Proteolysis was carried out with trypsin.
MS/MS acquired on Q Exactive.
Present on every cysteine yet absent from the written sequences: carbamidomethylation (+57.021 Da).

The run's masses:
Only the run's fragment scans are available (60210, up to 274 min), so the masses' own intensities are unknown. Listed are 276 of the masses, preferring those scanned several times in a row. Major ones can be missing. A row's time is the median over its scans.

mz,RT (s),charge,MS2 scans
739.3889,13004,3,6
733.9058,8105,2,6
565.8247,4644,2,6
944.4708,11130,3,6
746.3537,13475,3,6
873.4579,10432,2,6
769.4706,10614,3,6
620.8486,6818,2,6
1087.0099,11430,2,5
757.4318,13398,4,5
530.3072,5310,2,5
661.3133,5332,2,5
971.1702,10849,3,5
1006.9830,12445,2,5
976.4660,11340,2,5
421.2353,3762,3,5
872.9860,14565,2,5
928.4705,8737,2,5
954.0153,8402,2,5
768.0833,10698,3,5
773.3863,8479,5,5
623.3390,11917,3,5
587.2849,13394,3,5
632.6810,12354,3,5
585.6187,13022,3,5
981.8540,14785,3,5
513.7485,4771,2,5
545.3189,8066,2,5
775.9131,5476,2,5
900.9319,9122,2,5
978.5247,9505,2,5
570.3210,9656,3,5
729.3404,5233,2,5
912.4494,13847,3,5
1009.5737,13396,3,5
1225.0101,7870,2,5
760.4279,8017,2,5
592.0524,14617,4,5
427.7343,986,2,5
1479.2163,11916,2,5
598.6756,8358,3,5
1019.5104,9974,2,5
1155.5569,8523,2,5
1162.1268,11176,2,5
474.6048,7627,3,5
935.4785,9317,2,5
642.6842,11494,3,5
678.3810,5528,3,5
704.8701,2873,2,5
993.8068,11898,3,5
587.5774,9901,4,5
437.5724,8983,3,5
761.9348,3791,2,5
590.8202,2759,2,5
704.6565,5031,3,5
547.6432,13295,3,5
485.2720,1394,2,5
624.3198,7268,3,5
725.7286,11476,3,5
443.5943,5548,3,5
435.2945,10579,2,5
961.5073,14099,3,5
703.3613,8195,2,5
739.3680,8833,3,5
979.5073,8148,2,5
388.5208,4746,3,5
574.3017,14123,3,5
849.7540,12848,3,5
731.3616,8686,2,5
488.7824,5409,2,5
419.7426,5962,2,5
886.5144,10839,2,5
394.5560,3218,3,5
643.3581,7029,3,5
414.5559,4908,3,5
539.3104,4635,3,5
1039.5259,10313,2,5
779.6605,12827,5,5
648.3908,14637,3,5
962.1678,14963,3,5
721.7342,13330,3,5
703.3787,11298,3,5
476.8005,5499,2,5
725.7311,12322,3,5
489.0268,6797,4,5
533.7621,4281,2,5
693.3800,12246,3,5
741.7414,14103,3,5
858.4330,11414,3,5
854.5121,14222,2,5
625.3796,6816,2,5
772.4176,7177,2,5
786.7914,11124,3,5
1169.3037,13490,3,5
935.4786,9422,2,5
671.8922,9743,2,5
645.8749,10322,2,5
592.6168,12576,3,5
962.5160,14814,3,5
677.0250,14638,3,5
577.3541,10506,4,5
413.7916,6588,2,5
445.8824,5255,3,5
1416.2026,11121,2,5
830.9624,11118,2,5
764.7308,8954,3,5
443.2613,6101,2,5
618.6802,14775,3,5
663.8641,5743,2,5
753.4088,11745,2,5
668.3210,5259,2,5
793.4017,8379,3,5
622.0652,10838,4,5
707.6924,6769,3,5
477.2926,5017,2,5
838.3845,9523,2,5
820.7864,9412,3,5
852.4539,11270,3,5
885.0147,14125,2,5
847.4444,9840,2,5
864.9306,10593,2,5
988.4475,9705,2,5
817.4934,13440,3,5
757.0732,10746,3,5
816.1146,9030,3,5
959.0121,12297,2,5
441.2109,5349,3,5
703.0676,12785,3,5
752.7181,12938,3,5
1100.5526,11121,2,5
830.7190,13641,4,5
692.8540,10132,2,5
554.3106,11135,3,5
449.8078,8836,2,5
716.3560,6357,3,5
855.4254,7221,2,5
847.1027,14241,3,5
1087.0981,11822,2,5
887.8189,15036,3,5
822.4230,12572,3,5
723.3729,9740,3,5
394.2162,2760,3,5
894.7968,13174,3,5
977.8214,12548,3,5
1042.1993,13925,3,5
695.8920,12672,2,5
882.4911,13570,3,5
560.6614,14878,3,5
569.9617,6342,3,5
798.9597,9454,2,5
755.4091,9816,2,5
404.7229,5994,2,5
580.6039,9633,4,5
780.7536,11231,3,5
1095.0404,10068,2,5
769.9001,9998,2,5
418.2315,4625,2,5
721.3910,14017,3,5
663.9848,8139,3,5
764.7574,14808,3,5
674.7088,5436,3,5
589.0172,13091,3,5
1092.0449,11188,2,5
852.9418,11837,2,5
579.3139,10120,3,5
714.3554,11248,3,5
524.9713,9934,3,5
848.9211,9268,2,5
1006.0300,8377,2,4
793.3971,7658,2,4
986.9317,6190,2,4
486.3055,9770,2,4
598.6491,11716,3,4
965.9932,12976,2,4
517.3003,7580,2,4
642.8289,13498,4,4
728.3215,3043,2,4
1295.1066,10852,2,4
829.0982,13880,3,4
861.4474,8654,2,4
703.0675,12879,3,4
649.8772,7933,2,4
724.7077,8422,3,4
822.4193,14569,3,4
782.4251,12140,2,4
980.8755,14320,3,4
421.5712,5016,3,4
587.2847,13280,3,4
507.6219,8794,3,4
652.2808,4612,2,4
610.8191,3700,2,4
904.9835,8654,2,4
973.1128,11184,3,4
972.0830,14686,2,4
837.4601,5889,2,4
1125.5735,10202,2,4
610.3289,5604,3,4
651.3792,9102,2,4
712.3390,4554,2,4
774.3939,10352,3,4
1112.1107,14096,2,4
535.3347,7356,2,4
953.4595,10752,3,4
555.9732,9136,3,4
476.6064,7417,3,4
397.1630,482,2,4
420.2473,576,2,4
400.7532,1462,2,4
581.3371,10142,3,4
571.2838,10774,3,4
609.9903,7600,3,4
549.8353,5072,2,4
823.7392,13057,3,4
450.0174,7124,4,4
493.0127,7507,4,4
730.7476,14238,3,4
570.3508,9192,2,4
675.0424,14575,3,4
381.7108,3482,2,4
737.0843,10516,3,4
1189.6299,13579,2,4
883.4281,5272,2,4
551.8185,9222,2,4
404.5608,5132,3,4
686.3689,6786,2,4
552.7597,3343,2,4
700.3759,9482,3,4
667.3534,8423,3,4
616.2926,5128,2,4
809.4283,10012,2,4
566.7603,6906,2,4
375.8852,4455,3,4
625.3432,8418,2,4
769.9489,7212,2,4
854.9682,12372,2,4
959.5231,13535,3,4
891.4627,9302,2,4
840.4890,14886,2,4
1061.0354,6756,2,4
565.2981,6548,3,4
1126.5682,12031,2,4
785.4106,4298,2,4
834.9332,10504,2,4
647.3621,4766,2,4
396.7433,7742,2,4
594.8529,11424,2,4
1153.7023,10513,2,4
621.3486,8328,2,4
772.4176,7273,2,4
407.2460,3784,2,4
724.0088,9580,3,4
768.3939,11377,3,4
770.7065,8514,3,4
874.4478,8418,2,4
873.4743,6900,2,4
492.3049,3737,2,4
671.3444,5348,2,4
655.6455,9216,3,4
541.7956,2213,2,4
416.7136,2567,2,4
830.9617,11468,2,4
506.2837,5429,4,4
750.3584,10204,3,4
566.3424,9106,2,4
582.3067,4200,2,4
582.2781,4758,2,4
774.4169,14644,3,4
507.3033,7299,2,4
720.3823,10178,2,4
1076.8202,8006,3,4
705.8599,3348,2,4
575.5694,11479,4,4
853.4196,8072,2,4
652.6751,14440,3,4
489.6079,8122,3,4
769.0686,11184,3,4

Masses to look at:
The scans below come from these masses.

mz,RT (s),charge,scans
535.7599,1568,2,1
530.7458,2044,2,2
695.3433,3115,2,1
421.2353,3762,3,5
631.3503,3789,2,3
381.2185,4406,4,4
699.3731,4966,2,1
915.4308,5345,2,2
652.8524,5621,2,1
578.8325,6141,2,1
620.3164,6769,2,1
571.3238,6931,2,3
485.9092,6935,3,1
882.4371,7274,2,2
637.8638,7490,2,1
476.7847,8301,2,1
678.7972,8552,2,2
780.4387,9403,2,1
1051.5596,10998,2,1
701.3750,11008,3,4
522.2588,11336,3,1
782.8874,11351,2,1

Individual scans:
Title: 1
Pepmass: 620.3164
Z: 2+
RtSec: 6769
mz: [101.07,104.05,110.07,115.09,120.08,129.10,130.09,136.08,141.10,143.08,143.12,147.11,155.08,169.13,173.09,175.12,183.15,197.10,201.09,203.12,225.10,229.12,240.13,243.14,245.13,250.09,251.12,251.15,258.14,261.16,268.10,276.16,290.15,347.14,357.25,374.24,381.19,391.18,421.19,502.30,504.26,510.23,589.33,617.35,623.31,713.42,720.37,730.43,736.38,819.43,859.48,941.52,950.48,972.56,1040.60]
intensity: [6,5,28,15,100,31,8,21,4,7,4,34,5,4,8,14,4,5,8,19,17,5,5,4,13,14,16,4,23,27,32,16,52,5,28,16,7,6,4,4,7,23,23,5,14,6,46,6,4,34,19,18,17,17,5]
Top hit: AAFMVMSQIGGK
Confidence: 99%
Other contenders: n/a
Annotation: 101.07 is imm(Q); 104.05 is imm(M); 115.09 is a2; 120.08 is imm(F); 129.10 is y1-H2O; 130.09 is y1-NH3; 143.08 is b2; 147.11 is y1; 261.16 is y3; 290.15 is b3; 347.14 is internal-MSQ; 374.24 is y4; 421.19 is b4; 502.30 is y5; 589.33 is y6; 720.37 is y7; 819.43 is y8; 950.48 is y9

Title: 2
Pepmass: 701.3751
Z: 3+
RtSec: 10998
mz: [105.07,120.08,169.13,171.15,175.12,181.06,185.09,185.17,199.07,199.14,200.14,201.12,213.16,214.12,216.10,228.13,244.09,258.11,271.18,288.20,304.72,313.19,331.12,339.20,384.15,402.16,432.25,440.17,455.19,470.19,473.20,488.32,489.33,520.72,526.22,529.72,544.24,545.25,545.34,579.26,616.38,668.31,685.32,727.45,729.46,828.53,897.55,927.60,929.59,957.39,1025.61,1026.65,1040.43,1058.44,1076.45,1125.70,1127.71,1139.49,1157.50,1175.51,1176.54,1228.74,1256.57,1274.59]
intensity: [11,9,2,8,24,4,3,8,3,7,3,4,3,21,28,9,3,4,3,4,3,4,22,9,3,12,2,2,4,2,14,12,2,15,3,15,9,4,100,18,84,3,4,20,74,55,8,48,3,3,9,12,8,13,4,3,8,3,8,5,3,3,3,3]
Top hit: SQDAAAGDGTTTVVVLAGSLLR
Confidence: 99%
Other contenders: n/a
Annotation: 171.15 is internal-VV-CO; 175.12 is y1; 185.17 is internal-VL-CO; 199.07 is b2-NH3; 199.14 is internal-VV; 201.12 is internal-TV; 213.16 is internal-VL; 214.12 is internal-AAA; 216.10 is b2; 244.09 is internal-QD; 258.11 is internal-DAA; 271.18 is y2-NH3; 288.20 is y2; 331.12 is b3; 384.15 is b4-H2O; 402.16 is b4; 455.19 is b5-H2O; 473.20 is b5; 488.32 is y4; 526.22 is b6-H2O; 544.24 is b6; 545.34 is y5; 616.38 is y6; 729.46 is y7; 828.53 is y8; 927.60 is y9; 957.39 is b11-H2O; 1026.65 is y10; 1058.44 is b12-H2O; 1076.45 is b12; 1127.71 is y11; 1157.50 is b13-H2O; 1175.51 is b13; 1256.57 is b14-H2O; 1274.59 is b14

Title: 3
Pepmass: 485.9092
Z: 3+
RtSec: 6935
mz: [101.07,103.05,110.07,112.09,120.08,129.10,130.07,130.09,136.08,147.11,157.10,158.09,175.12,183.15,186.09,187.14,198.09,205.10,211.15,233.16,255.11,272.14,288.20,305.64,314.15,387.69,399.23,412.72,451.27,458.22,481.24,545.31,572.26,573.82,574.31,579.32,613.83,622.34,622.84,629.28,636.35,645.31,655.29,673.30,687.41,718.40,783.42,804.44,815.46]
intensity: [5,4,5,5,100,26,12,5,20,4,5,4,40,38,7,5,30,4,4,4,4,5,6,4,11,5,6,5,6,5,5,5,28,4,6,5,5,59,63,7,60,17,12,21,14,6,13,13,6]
Top hit: RDWNTFGQYLR
Confidence: 99%
Other contenders: n/a
Annotation: 101.07 is imm(Q); 112.09 is imm(R-NH3); 120.08 is imm(F); 136.08 is imm(Y); 158.09 is y1-NH3; 175.12 is y1; 186.09 is internal-GQ; 205.10 is internal-FG; 255.11 is b2-NH3; 272.14 is b2; 288.20 is y2; 451.27 is y3; 458.22 is b3; 572.26 is b4; 579.32 is y4; 636.35 is y5; 645.31 is a5; 655.29 is b5-H2O; 673.30 is b5; 783.42 is y6

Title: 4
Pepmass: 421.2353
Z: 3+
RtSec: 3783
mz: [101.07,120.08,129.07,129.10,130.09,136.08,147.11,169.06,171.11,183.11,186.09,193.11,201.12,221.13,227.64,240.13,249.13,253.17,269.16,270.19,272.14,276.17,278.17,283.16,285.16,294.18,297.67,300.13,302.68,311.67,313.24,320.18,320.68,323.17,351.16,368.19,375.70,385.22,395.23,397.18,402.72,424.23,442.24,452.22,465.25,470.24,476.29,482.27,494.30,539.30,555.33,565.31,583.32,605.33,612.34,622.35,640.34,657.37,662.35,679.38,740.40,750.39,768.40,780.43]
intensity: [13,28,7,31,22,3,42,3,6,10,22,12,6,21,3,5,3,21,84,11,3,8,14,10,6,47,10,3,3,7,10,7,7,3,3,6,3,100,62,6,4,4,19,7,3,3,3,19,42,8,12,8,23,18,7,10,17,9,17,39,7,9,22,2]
Top hit: LRDPTGQVTFK
Confidence: 99%
Other contenders: n/a
Annotation: 101.07 is imm(Q); 120.08 is imm(F); 129.10 is y1-H2O; 130.09 is y1-NH3; 147.11 is y1; 183.11 is internal-VT-H2O; 186.09 is internal-GQ; 193.11 is b3++; 201.12 is internal-VT; 221.13 is internal-TF-CO; 249.13 is internal-TF; 253.17 is b2-NH3; 270.19 is b2; 272.14 is internal-RD; 276.17 is y2-H2O; 283.16 is b5-H2O++; 285.16 is internal-GQV; 294.18 is y2; 302.68 is y5-H2O++; 311.67 is b6-H2O++; 320.68 is b6++; 368.19 is b3-NH3; 375.70 is b7-H2O++; 385.22 is b3; 395.23 is y3; 465.25 is b4-NH3; 470.24 is internal-RDPT; 476.29 is y4-H2O; 482.27 is b4; 494.30 is y4; 555.33 is a5; 565.31 is b5-H2O; 583.32 is b5; 605.33 is y5-NH3; 612.34 is a6; 640.34 is b6; 662.35 is y6-NH3; 679.38 is y6; 740.40 is a7; 750.39 is b7-H2O; 768.40 is b7; 780.43 is y7

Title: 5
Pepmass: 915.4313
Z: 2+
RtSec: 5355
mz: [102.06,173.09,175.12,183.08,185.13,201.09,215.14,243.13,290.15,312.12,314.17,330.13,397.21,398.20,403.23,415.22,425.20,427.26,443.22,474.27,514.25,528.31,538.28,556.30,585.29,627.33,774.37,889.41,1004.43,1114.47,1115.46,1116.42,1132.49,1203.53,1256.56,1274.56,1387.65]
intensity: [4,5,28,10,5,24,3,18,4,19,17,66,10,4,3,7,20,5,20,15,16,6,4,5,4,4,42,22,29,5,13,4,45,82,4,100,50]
Top hit: EAEILAAQDDGGGEALDR
Confidence: 99%
Other contenders: n/a
Annotation: 102.06 is a1; 173.09 is a2; 175.12 is y1; 183.08 is b2-H2O; 185.13 is internal-LA; 201.09 is b2; 215.14 is internal-EI-CO; 243.13 is internal-EI; 290.15 is y2; 312.12 is b3-H2O; 314.17 is internal-AEI; 330.13 is b3; 403.23 is y3; 415.22 is a4; 425.20 is b4-H2O; 427.26 is internal-AEIL; 443.22 is b4; 474.27 is y4; 528.31 is a5; 538.28 is b5-H2O; 556.30 is b5; 627.33 is b6; 774.37 is y8; 889.41 is y9; 1004.43 is y10; 1114.47 is y11-H2O; 1115.46 is y11-NH3; 1132.49 is y11; 1203.53 is y12; 1256.56 is y13-H2O; 1274.56 is y13; 1387.65 is y14

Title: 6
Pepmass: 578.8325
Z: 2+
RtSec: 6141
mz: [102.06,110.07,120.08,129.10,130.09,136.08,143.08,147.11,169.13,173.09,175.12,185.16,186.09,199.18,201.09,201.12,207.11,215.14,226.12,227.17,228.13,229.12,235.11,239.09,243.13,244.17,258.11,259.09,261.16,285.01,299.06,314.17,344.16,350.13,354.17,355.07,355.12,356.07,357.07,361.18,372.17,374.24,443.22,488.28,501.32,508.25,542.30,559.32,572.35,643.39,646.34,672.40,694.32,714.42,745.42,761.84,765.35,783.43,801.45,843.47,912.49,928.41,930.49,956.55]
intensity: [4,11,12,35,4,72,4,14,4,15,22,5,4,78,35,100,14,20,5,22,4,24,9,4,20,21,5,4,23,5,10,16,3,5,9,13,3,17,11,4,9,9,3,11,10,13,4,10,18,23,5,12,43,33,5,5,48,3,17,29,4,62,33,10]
Top hit: LIEELANLNK
Confidence: 99%
Other contenders: n/a
Annotation: 102.06 is imm(E); 129.10 is y1-H2O; 130.09 is y1-NH3; 147.11 is y1; 199.18 is a2; 227.17 is b2; 261.16 is y2; 314.17 is internal-ELA; 354.17 is internal-IEE-H2O; 372.17 is internal-IEE; 374.24 is y3; 443.22 is internal-EELA; 488.28 is y4; 559.32 is y5; 672.40 is y6; 783.43 is b7; 801.45 is y7; 912.49 is y8-H2O; 930.49 is y8

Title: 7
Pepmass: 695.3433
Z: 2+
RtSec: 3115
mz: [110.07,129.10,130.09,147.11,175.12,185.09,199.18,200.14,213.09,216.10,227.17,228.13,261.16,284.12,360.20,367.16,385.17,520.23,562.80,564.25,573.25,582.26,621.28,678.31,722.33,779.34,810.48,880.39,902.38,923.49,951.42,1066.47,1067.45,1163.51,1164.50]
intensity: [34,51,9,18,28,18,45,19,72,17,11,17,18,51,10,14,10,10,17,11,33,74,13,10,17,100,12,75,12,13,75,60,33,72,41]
Top hit: LLPDATGTTCGQR
Confidence: 99%
Other contenders: n/a
Annotation: 175.12 is y1; 185.09 is internal-PD-CO; 199.18 is a2; 213.09 is internal-PD; 227.17 is b2; 284.12 is internal-PDA; 360.20 is y3; 385.17 is internal-PDAT; 520.23 is y4; 573.25 is y11-H2O++; 582.26 is y11++; 621.28 is y5; 722.33 is y6; 779.34 is y7; 880.39 is y8; 951.42 is y9; 1066.47 is y10; 1163.51 is y11

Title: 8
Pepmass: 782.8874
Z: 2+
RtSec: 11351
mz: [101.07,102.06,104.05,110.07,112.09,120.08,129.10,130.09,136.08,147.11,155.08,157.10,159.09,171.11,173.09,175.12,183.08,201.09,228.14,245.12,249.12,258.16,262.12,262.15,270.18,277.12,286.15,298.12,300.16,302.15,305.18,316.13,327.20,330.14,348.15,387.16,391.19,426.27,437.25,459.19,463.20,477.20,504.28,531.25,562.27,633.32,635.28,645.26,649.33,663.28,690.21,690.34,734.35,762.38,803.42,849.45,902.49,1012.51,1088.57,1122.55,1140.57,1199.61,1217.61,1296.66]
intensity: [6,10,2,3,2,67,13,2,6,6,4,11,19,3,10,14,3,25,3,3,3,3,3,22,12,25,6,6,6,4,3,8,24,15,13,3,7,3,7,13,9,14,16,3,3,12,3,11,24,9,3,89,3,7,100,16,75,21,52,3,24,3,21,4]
Top hit: EAFEWVIGEIESR
Confidence: 99%
Other contenders: n/a
Annotation: 102.06 is a1; 112.09 is imm(R-NH3); 120.08 is imm(F); 159.09 is imm(W); 171.11 is internal-IG; 173.09 is a2; 175.12 is y1; 183.08 is b2-H2O; 201.09 is b2; 245.12 is y2-NH3; 249.12 is internal-FE-CO; 258.16 is internal-WV-CO; 262.15 is y2; 270.18 is internal-VIG; 277.12 is internal-FE; 286.15 is internal-WV; 298.12 is internal-EW-H2O; 300.16 is internal-IGE; 316.13 is internal-EW; 330.14 is b3-H2O; 348.15 is b3; 391.19 is y3; 459.19 is b4-H2O; 463.20 is internal-FEW; 477.20 is b4; 504.28 is y4; 633.32 is y5; 635.28 is a5; 645.26 is b5-H2O; 663.28 is b5; 690.34 is y6; 803.42 is y7; 902.49 is y8; 1088.57 is y9; 1199.61 is y10-H2O; 1217.61 is y10

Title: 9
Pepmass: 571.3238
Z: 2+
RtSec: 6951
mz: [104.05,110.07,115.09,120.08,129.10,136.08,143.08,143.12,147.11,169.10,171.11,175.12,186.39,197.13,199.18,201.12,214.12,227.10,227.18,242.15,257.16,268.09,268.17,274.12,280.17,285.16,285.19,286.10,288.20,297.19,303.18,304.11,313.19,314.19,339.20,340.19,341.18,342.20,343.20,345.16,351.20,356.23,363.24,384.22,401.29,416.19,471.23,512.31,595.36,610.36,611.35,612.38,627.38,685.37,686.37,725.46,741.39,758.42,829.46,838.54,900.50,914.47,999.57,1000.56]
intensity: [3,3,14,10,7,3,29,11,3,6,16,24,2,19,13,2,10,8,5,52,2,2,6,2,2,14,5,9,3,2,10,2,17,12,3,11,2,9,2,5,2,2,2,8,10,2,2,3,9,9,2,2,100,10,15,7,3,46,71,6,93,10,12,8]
Top hit: AAVAAMPELLR
Confidence: 99%
Other contenders: n/a
Annotation: 104.05 is imm(M); 115.09 is a2; 143.08 is b2; 143.12 is internal-AV-CO; 171.11 is internal-AV; 175.12 is y1; 199.18 is internal-LL-CO; 227.10 is internal-PE; 227.18 is internal-LL; 242.15 is b3; 274.12 is internal-AAM; 285.19 is a4; 288.20 is y2; 313.19 is b4; 314.19 is y5++; 340.19 is internal-PEL; 356.23 is a5; 384.22 is b5; 401.29 is y3; 471.23 is internal-MPEL; 512.31 is y4-H2O; 610.36 is y5-NH3; 627.38 is y5; 741.39 is y6-NH3; 758.42 is y6; 829.46 is y7; 900.50 is y8; 999.57 is y9

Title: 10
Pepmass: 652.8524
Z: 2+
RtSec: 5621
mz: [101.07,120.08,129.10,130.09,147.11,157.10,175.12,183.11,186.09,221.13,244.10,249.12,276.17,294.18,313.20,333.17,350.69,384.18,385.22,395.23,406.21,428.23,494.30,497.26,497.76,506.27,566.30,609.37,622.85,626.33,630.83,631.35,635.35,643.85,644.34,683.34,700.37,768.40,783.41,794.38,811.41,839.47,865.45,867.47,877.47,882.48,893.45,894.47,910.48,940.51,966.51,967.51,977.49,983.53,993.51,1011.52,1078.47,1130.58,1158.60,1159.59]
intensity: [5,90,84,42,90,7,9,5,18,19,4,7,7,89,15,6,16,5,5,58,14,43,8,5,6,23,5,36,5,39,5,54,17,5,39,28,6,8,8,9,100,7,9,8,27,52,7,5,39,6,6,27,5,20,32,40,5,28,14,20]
Compared with scan 4, the neutral mass is about 43.01 Da heavier. Recurring here: that scan's y1, y2, y3 and y4. Moved by the same mass: that scan's b2 to 313.20, b3 to 428.23, b5 to 626.33, b6 to 683.34, b7 to 811.41.
Top hit: (carb)-LRDPTGQVTFK
Confidence: 85%
Other contenders: another sequence or form 15%
Annotation: 101.07 is imm(Q); 120.08 is imm(F); 129.10 is a1; 130.09 is y1-NH3; 147.11 is y1; 157.10 is b1; 186.09 is internal-GQ; 221.13 is internal-TF-CO; 249.12 is internal-TF; 276.17 is y2-H2O; 294.18 is y2; 313.20 is b2; 333.17 is b6-H2O++; 395.23 is y3; 406.21 is b7++; 428.23 is b3; 494.30 is y4; 497.26 is b9-H2O++; 497.76 is b9-NH3++; 506.27 is b9++; 566.30 is y10-NH3++; 626.33 is b5; 643.85 is prec-H2O++; 644.34 is prec-NH3++; 683.34 is b6; 783.41 is a7; 794.38 is b7-NH3; 811.41 is b7; 877.47 is y8; 882.48 is a8; 893.45 is b8-NH3; 910.48 is b8; 983.53 is a9; 993.51 is b9-H2O; 1011.52 is b9; 1130.58 is y10-H2O; 1158.60 is b10

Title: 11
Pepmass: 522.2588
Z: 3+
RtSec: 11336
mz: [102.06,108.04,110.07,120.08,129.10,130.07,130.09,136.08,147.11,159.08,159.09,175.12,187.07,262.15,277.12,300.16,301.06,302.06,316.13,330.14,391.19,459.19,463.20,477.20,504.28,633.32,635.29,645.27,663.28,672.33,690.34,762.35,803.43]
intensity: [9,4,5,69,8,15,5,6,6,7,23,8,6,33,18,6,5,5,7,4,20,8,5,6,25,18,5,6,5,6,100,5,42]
The same neutral mass as scan 8, in a different charge state and at about the same time. The peaks in common include scan 8's b5, y1, y2, y3, y4, y5, y6 and y7.
Top hit: EAFEWVIGEIESR
Confidence: 99%
Other contenders: n/a
Annotation: 102.06 is a1; 120.08 is imm(F); 159.08 is internal-GE-CO; 159.09 is imm(W); 175.12 is y1; 187.07 is internal-GE; 262.15 is y2; 277.12 is internal-FE; 300.16 is internal-IGE; 316.13 is internal-EW; 330.14 is b3-H2O; 391.19 is y3; 459.19 is b4-H2O; 463.20 is internal-FEW; 477.20 is b4; 504.28 is y4; 633.32 is y5; 645.27 is b5-H2O; 663.28 is b5; 672.33 is y6-H2O; 690.34 is y6; 803.43 is y7

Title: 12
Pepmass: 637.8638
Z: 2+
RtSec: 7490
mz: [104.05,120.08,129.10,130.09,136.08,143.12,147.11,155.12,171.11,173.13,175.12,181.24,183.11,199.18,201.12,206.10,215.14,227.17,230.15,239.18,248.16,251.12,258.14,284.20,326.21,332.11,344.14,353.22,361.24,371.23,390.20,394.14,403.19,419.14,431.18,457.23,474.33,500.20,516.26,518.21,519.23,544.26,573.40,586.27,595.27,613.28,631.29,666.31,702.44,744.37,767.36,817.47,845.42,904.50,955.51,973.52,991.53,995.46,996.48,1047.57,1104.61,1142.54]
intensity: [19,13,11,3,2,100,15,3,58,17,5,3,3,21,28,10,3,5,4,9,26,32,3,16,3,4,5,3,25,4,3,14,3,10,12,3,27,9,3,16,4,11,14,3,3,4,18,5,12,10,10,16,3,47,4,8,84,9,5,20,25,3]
Top hit: GLLSSDQ(deam)VLLTK
Confidence: 99%
Other contenders: n/a
Annotation: 129.10 is y1-H2O; 130.09 is y1-NH3; 143.12 is a2; 147.11 is y1; 171.11 is b2; 173.13 is internal-LS-CO; 183.11 is internal-LS-H2O; 199.18 is internal-LL-CO; 201.12 is internal-LS; 215.14 is internal-LT; 227.17 is internal-LL; 230.15 is y2-H2O; 248.16 is y2; 284.20 is b3; 332.11 is internal-SDQ(deam); 344.14 is internal-DQ(deam)V; 353.22 is b4-H2O; 361.24 is y3; 371.23 is b4; 419.14 is internal-SSDQ(deam); 431.18 is internal-SDQ(deam)V; 457.23 is internal-DQ(deam)VL; 474.33 is y4; 573.40 is y5; 702.44 is y6; 817.47 is y7; 904.50 is y8; 973.52 is y9-H2O; 991.53 is y9; 1104.61 is y10

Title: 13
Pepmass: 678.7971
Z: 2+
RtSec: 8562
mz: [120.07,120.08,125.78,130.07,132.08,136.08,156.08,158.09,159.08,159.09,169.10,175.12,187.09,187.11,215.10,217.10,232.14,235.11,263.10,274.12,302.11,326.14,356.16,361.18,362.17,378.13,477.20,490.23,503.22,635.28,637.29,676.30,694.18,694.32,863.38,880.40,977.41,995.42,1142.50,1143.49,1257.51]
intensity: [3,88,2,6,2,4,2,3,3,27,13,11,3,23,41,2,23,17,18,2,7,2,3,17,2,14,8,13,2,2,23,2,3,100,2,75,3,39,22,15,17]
Top hit: VDFDWGFEEGR
Confidence: 99%
Other contenders: n/a
Annotation: 120.08 is imm(F); 158.09 is y1-NH3; 159.09 is imm(W); 175.12 is y1; 187.11 is a2; 215.10 is b2; 232.14 is y2; 235.11 is internal-DF-CO; 263.10 is internal-DF; 274.12 is internal-DW-CO; 302.11 is internal-DW; 361.18 is y3; 362.17 is b3; 378.13 is internal-DFD; 477.20 is b4; 490.23 is y4; 637.29 is y5; 676.30 is y6-H2O; 694.32 is y6; 880.40 is y7; 977.41 is y8-H2O; 995.42 is y8; 1142.50 is y9; 1257.51 is y10

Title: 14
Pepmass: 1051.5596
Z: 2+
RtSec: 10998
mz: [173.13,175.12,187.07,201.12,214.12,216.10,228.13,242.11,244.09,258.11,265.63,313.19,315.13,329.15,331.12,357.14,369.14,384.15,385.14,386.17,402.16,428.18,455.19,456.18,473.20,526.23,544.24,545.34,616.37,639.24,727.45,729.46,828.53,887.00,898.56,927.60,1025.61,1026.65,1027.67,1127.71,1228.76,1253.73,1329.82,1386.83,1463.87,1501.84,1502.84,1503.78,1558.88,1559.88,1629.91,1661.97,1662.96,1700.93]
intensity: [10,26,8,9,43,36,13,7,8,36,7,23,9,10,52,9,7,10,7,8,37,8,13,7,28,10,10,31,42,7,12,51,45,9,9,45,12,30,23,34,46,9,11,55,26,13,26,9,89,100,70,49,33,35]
The same neutral mass as scan 2, in a different charge state and at about the same time. The peaks in common include scan 2's b6, y1, y5, y6, y7, y8, y9 and y11.
Top hit: SQDAAAGDGTTTVVVLAGSLLR
Confidence: 99%
Other contenders: n/a
Annotation: 173.13 is internal-TV-CO; 175.12 is y1; 187.07 is internal-DA; 201.12 is internal-TV; 214.12 is internal-AAA; 216.10 is b2; 244.09 is internal-QD; 258.11 is internal-DAA; 315.13 is internal-QDA; 329.15 is internal-DAAA; 331.12 is b3; 384.15 is b4-H2O; 385.14 is b4-NH3; 386.17 is internal-QDAA; 402.16 is b4; 455.19 is b5-H2O; 456.18 is b5-NH3; 473.20 is b5; 526.23 is b6-H2O; 544.24 is b6; 545.34 is y5; 616.37 is y6; 729.46 is y7; 828.53 is y8; 927.60 is y9; 1127.71 is y11; 1228.76 is y12; 1329.82 is y13; 1386.83 is y14; 1501.84 is y15; 1558.88 is y16; 1559.88 is y16 isotope; 1629.91 is y17; 1700.93 is y18

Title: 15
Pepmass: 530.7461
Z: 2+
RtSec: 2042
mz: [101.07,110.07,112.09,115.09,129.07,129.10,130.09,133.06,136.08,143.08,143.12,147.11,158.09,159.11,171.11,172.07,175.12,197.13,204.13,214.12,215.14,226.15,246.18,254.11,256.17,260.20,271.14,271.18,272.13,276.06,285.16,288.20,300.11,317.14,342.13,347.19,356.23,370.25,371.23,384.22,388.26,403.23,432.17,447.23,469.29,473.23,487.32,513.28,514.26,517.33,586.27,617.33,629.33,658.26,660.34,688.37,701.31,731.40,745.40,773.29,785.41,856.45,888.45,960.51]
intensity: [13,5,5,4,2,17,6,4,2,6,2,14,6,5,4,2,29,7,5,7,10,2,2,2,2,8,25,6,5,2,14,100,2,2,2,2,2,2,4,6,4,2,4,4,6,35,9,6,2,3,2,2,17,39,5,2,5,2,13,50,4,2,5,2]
Top hit: DCRPEDLR
Confidence: 99%
Other contenders: n/a
Annotation: 112.09 is imm(R-NH3); 158.09 is y1-NH3; 175.12 is y1; 271.18 is y2-NH3; 276.06 is b2; 288.20 is y2; 317.14 is internal-CR; 342.13 is internal-PED; 403.23 is y3; 432.17 is b3; 473.23 is y7++; 514.26 is y4-H2O; 629.33 is y5; 658.26 is b5; 773.29 is b6

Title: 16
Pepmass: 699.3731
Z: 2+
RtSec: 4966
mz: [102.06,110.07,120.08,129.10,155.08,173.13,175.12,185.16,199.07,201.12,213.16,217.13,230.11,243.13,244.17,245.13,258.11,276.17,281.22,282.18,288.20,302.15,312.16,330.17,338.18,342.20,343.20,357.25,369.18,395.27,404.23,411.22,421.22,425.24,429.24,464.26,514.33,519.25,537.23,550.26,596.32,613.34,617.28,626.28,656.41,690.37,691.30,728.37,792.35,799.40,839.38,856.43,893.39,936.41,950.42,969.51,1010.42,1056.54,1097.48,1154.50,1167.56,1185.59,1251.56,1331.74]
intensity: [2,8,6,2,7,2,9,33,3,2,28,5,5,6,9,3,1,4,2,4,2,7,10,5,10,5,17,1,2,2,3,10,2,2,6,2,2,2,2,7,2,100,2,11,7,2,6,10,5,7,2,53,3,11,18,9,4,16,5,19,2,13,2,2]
Top hit: VLESLGADPNNIR
Confidence: 99%
Other contenders: n/a
Annotation: 102.06 is imm(E); 173.13 is internal-SL-CO; 175.12 is y1; 185.16 is a2; 201.12 is internal-SL; 213.16 is b2; 243.13 is internal-LE; 288.20 is y2; 312.16 is internal-LES-H2O; 330.17 is internal-LES; 342.20 is b3; 411.22 is b4-H2O; 429.24 is b4; 596.32 is y5-NH3; 613.34 is y5; 690.37 is prec-H2O++; 728.37 is y6; 799.40 is y7; 856.43 is y8; 969.51 is y9; 1056.54 is y10; 1167.56 is y11-H2O; 1185.59 is y11

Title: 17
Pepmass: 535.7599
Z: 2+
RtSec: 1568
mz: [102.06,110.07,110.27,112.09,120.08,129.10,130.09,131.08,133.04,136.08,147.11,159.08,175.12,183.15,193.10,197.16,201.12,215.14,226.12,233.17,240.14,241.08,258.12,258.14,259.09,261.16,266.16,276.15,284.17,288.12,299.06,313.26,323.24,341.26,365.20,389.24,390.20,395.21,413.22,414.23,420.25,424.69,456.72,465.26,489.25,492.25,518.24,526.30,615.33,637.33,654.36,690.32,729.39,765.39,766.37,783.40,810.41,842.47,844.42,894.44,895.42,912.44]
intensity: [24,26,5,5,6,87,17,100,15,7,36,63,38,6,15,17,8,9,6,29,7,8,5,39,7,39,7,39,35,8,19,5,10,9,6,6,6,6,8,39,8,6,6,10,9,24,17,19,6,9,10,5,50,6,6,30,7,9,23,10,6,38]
Top hit: SAEEQLEHK
Confidence: 99%
Other contenders: n/a
Annotation: 102.06 is imm(E); 110.07 is imm(H); 129.10 is y1-H2O; 130.09 is y1-NH3; 131.08 is a2; 147.11 is y1; 159.08 is b2; 266.16 is y2-H2O; 284.17 is y2; 288.12 is b3; 395.21 is y3-H2O; 413.22 is y3; 456.72 is y7++; 526.30 is y4; 637.33 is y5-NH3; 654.36 is y5; 765.39 is y6-H2O; 766.37 is y6-NH3; 783.40 is y6; 894.44 is y7-H2O; 895.42 is y7-NH3; 912.44 is y7

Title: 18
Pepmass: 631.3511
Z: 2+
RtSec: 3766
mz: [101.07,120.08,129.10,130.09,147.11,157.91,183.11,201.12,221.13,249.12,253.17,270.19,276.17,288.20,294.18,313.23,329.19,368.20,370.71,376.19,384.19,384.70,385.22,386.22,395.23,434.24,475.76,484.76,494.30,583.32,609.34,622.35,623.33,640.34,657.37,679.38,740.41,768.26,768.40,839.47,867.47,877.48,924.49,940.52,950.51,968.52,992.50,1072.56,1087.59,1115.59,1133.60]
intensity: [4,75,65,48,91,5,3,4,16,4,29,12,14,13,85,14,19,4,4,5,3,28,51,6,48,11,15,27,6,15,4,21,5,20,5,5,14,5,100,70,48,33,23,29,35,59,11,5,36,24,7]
Same neutral mass as scan 4, at another charge and at about the same time. Recurring here: scan 4's b5, b6, b7, y1, y2, y3, y4 and y6.
Top hit: LRDPTGQVTFK
Confidence: 99%
Other contenders: n/a
Annotation: 101.07 is imm(Q); 120.08 is imm(F); 129.10 is y1-H2O; 130.09 is y1-NH3; 147.11 is y1; 183.11 is internal-VT-H2O; 201.12 is internal-VT; 221.13 is internal-TF-CO; 249.12 is internal-TF; 253.17 is b2-NH3; 270.19 is b2; 276.17 is y2-H2O; 294.18 is y2; 368.20 is b3-NH3; 376.19 is b7-NH3++; 384.19 is internal-PTGQ; 384.70 is b7++; 385.22 is b3; 395.23 is y3; 434.24 is b8++; 475.76 is b9-H2O++; 484.76 is b9++; 494.30 is y4; 583.32 is b5; 640.34 is b6; 679.38 is y6; 740.41 is a7; 768.40 is b7; 839.47 is a8; 867.47 is b8; 877.48 is y8; 940.52 is a9; 950.51 is b9-H2O; 968.52 is b9; 992.50 is y9; 1087.59 is a10; 1115.59 is b10

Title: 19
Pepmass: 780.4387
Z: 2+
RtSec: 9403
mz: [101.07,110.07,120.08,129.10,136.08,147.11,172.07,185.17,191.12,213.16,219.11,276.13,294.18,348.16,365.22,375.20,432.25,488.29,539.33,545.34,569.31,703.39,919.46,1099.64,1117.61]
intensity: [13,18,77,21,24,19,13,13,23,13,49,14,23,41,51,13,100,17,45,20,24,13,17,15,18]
Top hit: FAEIALQLEIPSTK
Confidence: 90%
Other contenders: n/a
Annotation: 101.07 is imm(Q); 120.08 is imm(F); 129.10 is y1-H2O; 147.11 is y1; 191.12 is a2; 219.11 is b2; 348.16 is b3; 432.25 is y4; 1099.64 is y10

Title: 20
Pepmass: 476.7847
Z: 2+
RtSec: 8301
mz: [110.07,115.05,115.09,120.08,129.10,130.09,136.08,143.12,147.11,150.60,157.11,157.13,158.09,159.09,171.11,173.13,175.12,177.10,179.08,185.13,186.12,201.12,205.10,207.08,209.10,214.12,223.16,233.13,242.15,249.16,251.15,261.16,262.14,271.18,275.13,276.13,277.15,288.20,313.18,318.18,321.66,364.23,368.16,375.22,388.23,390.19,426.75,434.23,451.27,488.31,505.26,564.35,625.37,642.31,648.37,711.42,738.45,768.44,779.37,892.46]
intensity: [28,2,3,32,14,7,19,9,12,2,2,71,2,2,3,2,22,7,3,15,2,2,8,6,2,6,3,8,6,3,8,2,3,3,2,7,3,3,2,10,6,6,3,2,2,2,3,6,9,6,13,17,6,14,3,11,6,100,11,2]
Top hit: AIGFLYLR
Confidence: 99%
Other contenders: n/a
Annotation: 120.08 is imm(F); 136.08 is imm(Y); 143.12 is internal-IG-CO; 157.13 is a2; 158.09 is y1-NH3; 171.11 is internal-IG; 175.12 is y1; 177.10 is internal-GF-CO; 185.13 is b2; 205.10 is internal-GF; 242.15 is b3; 249.16 is internal-LY-CO; 261.16 is internal-FL; 271.18 is y2-NH3; 277.15 is internal-LY; 288.20 is y2; 318.18 is internal-IGF; 451.27 is y3; 564.35 is y4; 711.42 is y5; 768.44 is y6

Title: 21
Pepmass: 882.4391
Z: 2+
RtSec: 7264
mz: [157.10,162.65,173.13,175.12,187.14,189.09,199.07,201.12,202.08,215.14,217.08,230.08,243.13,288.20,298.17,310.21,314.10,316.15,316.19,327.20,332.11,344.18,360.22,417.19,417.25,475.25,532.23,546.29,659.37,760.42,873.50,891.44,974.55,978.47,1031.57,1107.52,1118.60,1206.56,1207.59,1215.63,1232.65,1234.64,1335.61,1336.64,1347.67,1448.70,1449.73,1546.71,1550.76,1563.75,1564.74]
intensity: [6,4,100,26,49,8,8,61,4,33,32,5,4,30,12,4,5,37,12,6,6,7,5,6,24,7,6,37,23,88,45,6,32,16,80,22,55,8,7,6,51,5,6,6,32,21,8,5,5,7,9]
Top hit: SLDTDNSGTITLEELR
Confidence: 99%
Other contenders: n/a
Annotation: 173.13 is a2; 175.12 is y1; 187.14 is internal-TI-CO; 189.09 is internal-DT-CO; 199.07 is internal-DT-H2O; 201.12 is b2; 202.08 is internal-NS; 215.14 is internal-TI; 217.08 is internal-DT; 230.08 is internal-DN; 243.13 is internal-LE; 288.20 is y2; 298.17 is internal-TIT-H2O; 314.10 is internal-DTD-H2O; 316.15 is b3; 316.19 is internal-TIT; 332.11 is internal-DTD; 344.18 is internal-TLE; 417.19 is b4; 417.25 is y3; 532.23 is b5; 546.29 is y4; 659.37 is y5; 760.42 is y6; 873.50 is y7; 974.55 is y8; 1031.57 is y9; 1118.60 is y10; 1215.63 is y11-NH3; 1232.65 is y11; 1347.67 is y12; 1546.71 is y14-NH3; 1563.75 is y14

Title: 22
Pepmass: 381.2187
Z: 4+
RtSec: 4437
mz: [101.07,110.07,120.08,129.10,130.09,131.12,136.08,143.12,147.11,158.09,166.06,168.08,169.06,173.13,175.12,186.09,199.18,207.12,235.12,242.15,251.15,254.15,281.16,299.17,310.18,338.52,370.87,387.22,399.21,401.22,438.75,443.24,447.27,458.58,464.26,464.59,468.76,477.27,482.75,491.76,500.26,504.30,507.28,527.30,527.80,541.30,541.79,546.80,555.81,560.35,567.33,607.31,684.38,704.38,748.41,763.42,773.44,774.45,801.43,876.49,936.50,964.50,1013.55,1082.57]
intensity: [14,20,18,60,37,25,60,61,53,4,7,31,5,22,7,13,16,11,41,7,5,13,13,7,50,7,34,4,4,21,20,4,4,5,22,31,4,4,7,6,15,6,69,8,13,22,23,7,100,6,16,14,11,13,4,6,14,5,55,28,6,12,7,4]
Top hit: IQGIPHLRPAEYK
Confidence: 99%
Other contenders: n/a
Annotation: 101.07 is imm(Q); 110.07 is imm(H); 129.10 is y1-H2O; 130.09 is y1-NH3; 136.08 is imm(Y); 147.11 is y1; 158.09 is internal-QG-CO; 186.09 is internal-QG; 207.12 is internal-PH-CO; 235.12 is internal-PH; 242.15 is b2; 251.15 is internal-HL; 281.16 is b3-H2O; 299.17 is b3; 310.18 is y2; 338.52 is y8+++; 370.87 is y9+++; 438.75 is y7++; 504.30 is internal-PHLR; 507.28 is y8++; 546.80 is y9-H2O++; 555.81 is y9++; 607.31 is y5; 763.42 is y6; 876.49 is y7; 1013.55 is y8

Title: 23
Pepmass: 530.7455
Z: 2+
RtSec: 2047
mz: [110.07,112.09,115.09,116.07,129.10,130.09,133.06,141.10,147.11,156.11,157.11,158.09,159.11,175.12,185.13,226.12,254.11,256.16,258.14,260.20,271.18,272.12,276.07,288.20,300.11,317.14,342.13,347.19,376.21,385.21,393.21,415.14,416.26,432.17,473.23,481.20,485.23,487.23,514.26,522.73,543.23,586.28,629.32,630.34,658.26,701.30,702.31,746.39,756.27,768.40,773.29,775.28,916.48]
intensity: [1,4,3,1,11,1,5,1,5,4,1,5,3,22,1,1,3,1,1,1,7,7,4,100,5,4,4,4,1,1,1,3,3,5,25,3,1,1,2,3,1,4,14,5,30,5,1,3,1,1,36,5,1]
Same precursor as scan 15 and at about the same time. Recurring here: that scan's b2, b3, b5, b6, y1, y2, y5 and y7++.
Top hit: DCRPEDLR
Confidence: 99%
Other contenders: n/a
Annotation: 112.09 is imm(R-NH3); 157.11 is y1-H2O; 158.09 is y1-NH3; 175.12 is y1; 271.18 is y2-NH3; 276.07 is b2; 288.20 is y2; 317.14 is internal-CR; 342.13 is internal-PED; 393.21 is y6++; 415.14 is b3-NH3; 432.17 is b3; 473.23 is y7++; 514.26 is y4-H2O; 543.23 is internal-CRPE; 629.32 is y5; 658.26 is b5; 756.27 is b6-NH3; 768.40 is y6-NH3; 773.29 is b6

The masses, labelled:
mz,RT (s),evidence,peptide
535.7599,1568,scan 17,SAEEQLEHK
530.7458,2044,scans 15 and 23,DCRPEDLR
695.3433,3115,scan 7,LLPDATGTTCGQR
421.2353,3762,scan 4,LRDPTGQVTFK
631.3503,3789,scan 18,LRDPTGQVTFK
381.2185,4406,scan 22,IQGIPHLRPAEYK
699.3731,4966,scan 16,VLESLGADPNNIR
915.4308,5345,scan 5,EAEILAAQDDGGGEALDR
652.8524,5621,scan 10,(carb)-LRDPTGQVTFK
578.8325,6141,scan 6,LIEELANLNK
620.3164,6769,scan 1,AAFMVMSQIGGK
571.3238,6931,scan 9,AAVAAMPELLR
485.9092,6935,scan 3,RDWNTFGQYLR
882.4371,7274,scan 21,SLDTDNSGTITLEELR
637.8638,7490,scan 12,GLLSSDQ(deam)VLLTK
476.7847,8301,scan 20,AIGFLYLR
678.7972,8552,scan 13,VDFDWGFEEGR
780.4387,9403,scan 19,FAEIALQLEIPSTK
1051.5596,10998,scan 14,SQDAAAGDGTTTVVVLAGSLLR
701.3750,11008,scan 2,SQDAAAGDGTTTVVVLAGSLLR
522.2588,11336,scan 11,EAFEWVIGEIESR
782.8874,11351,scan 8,EAFEWVIGEIESR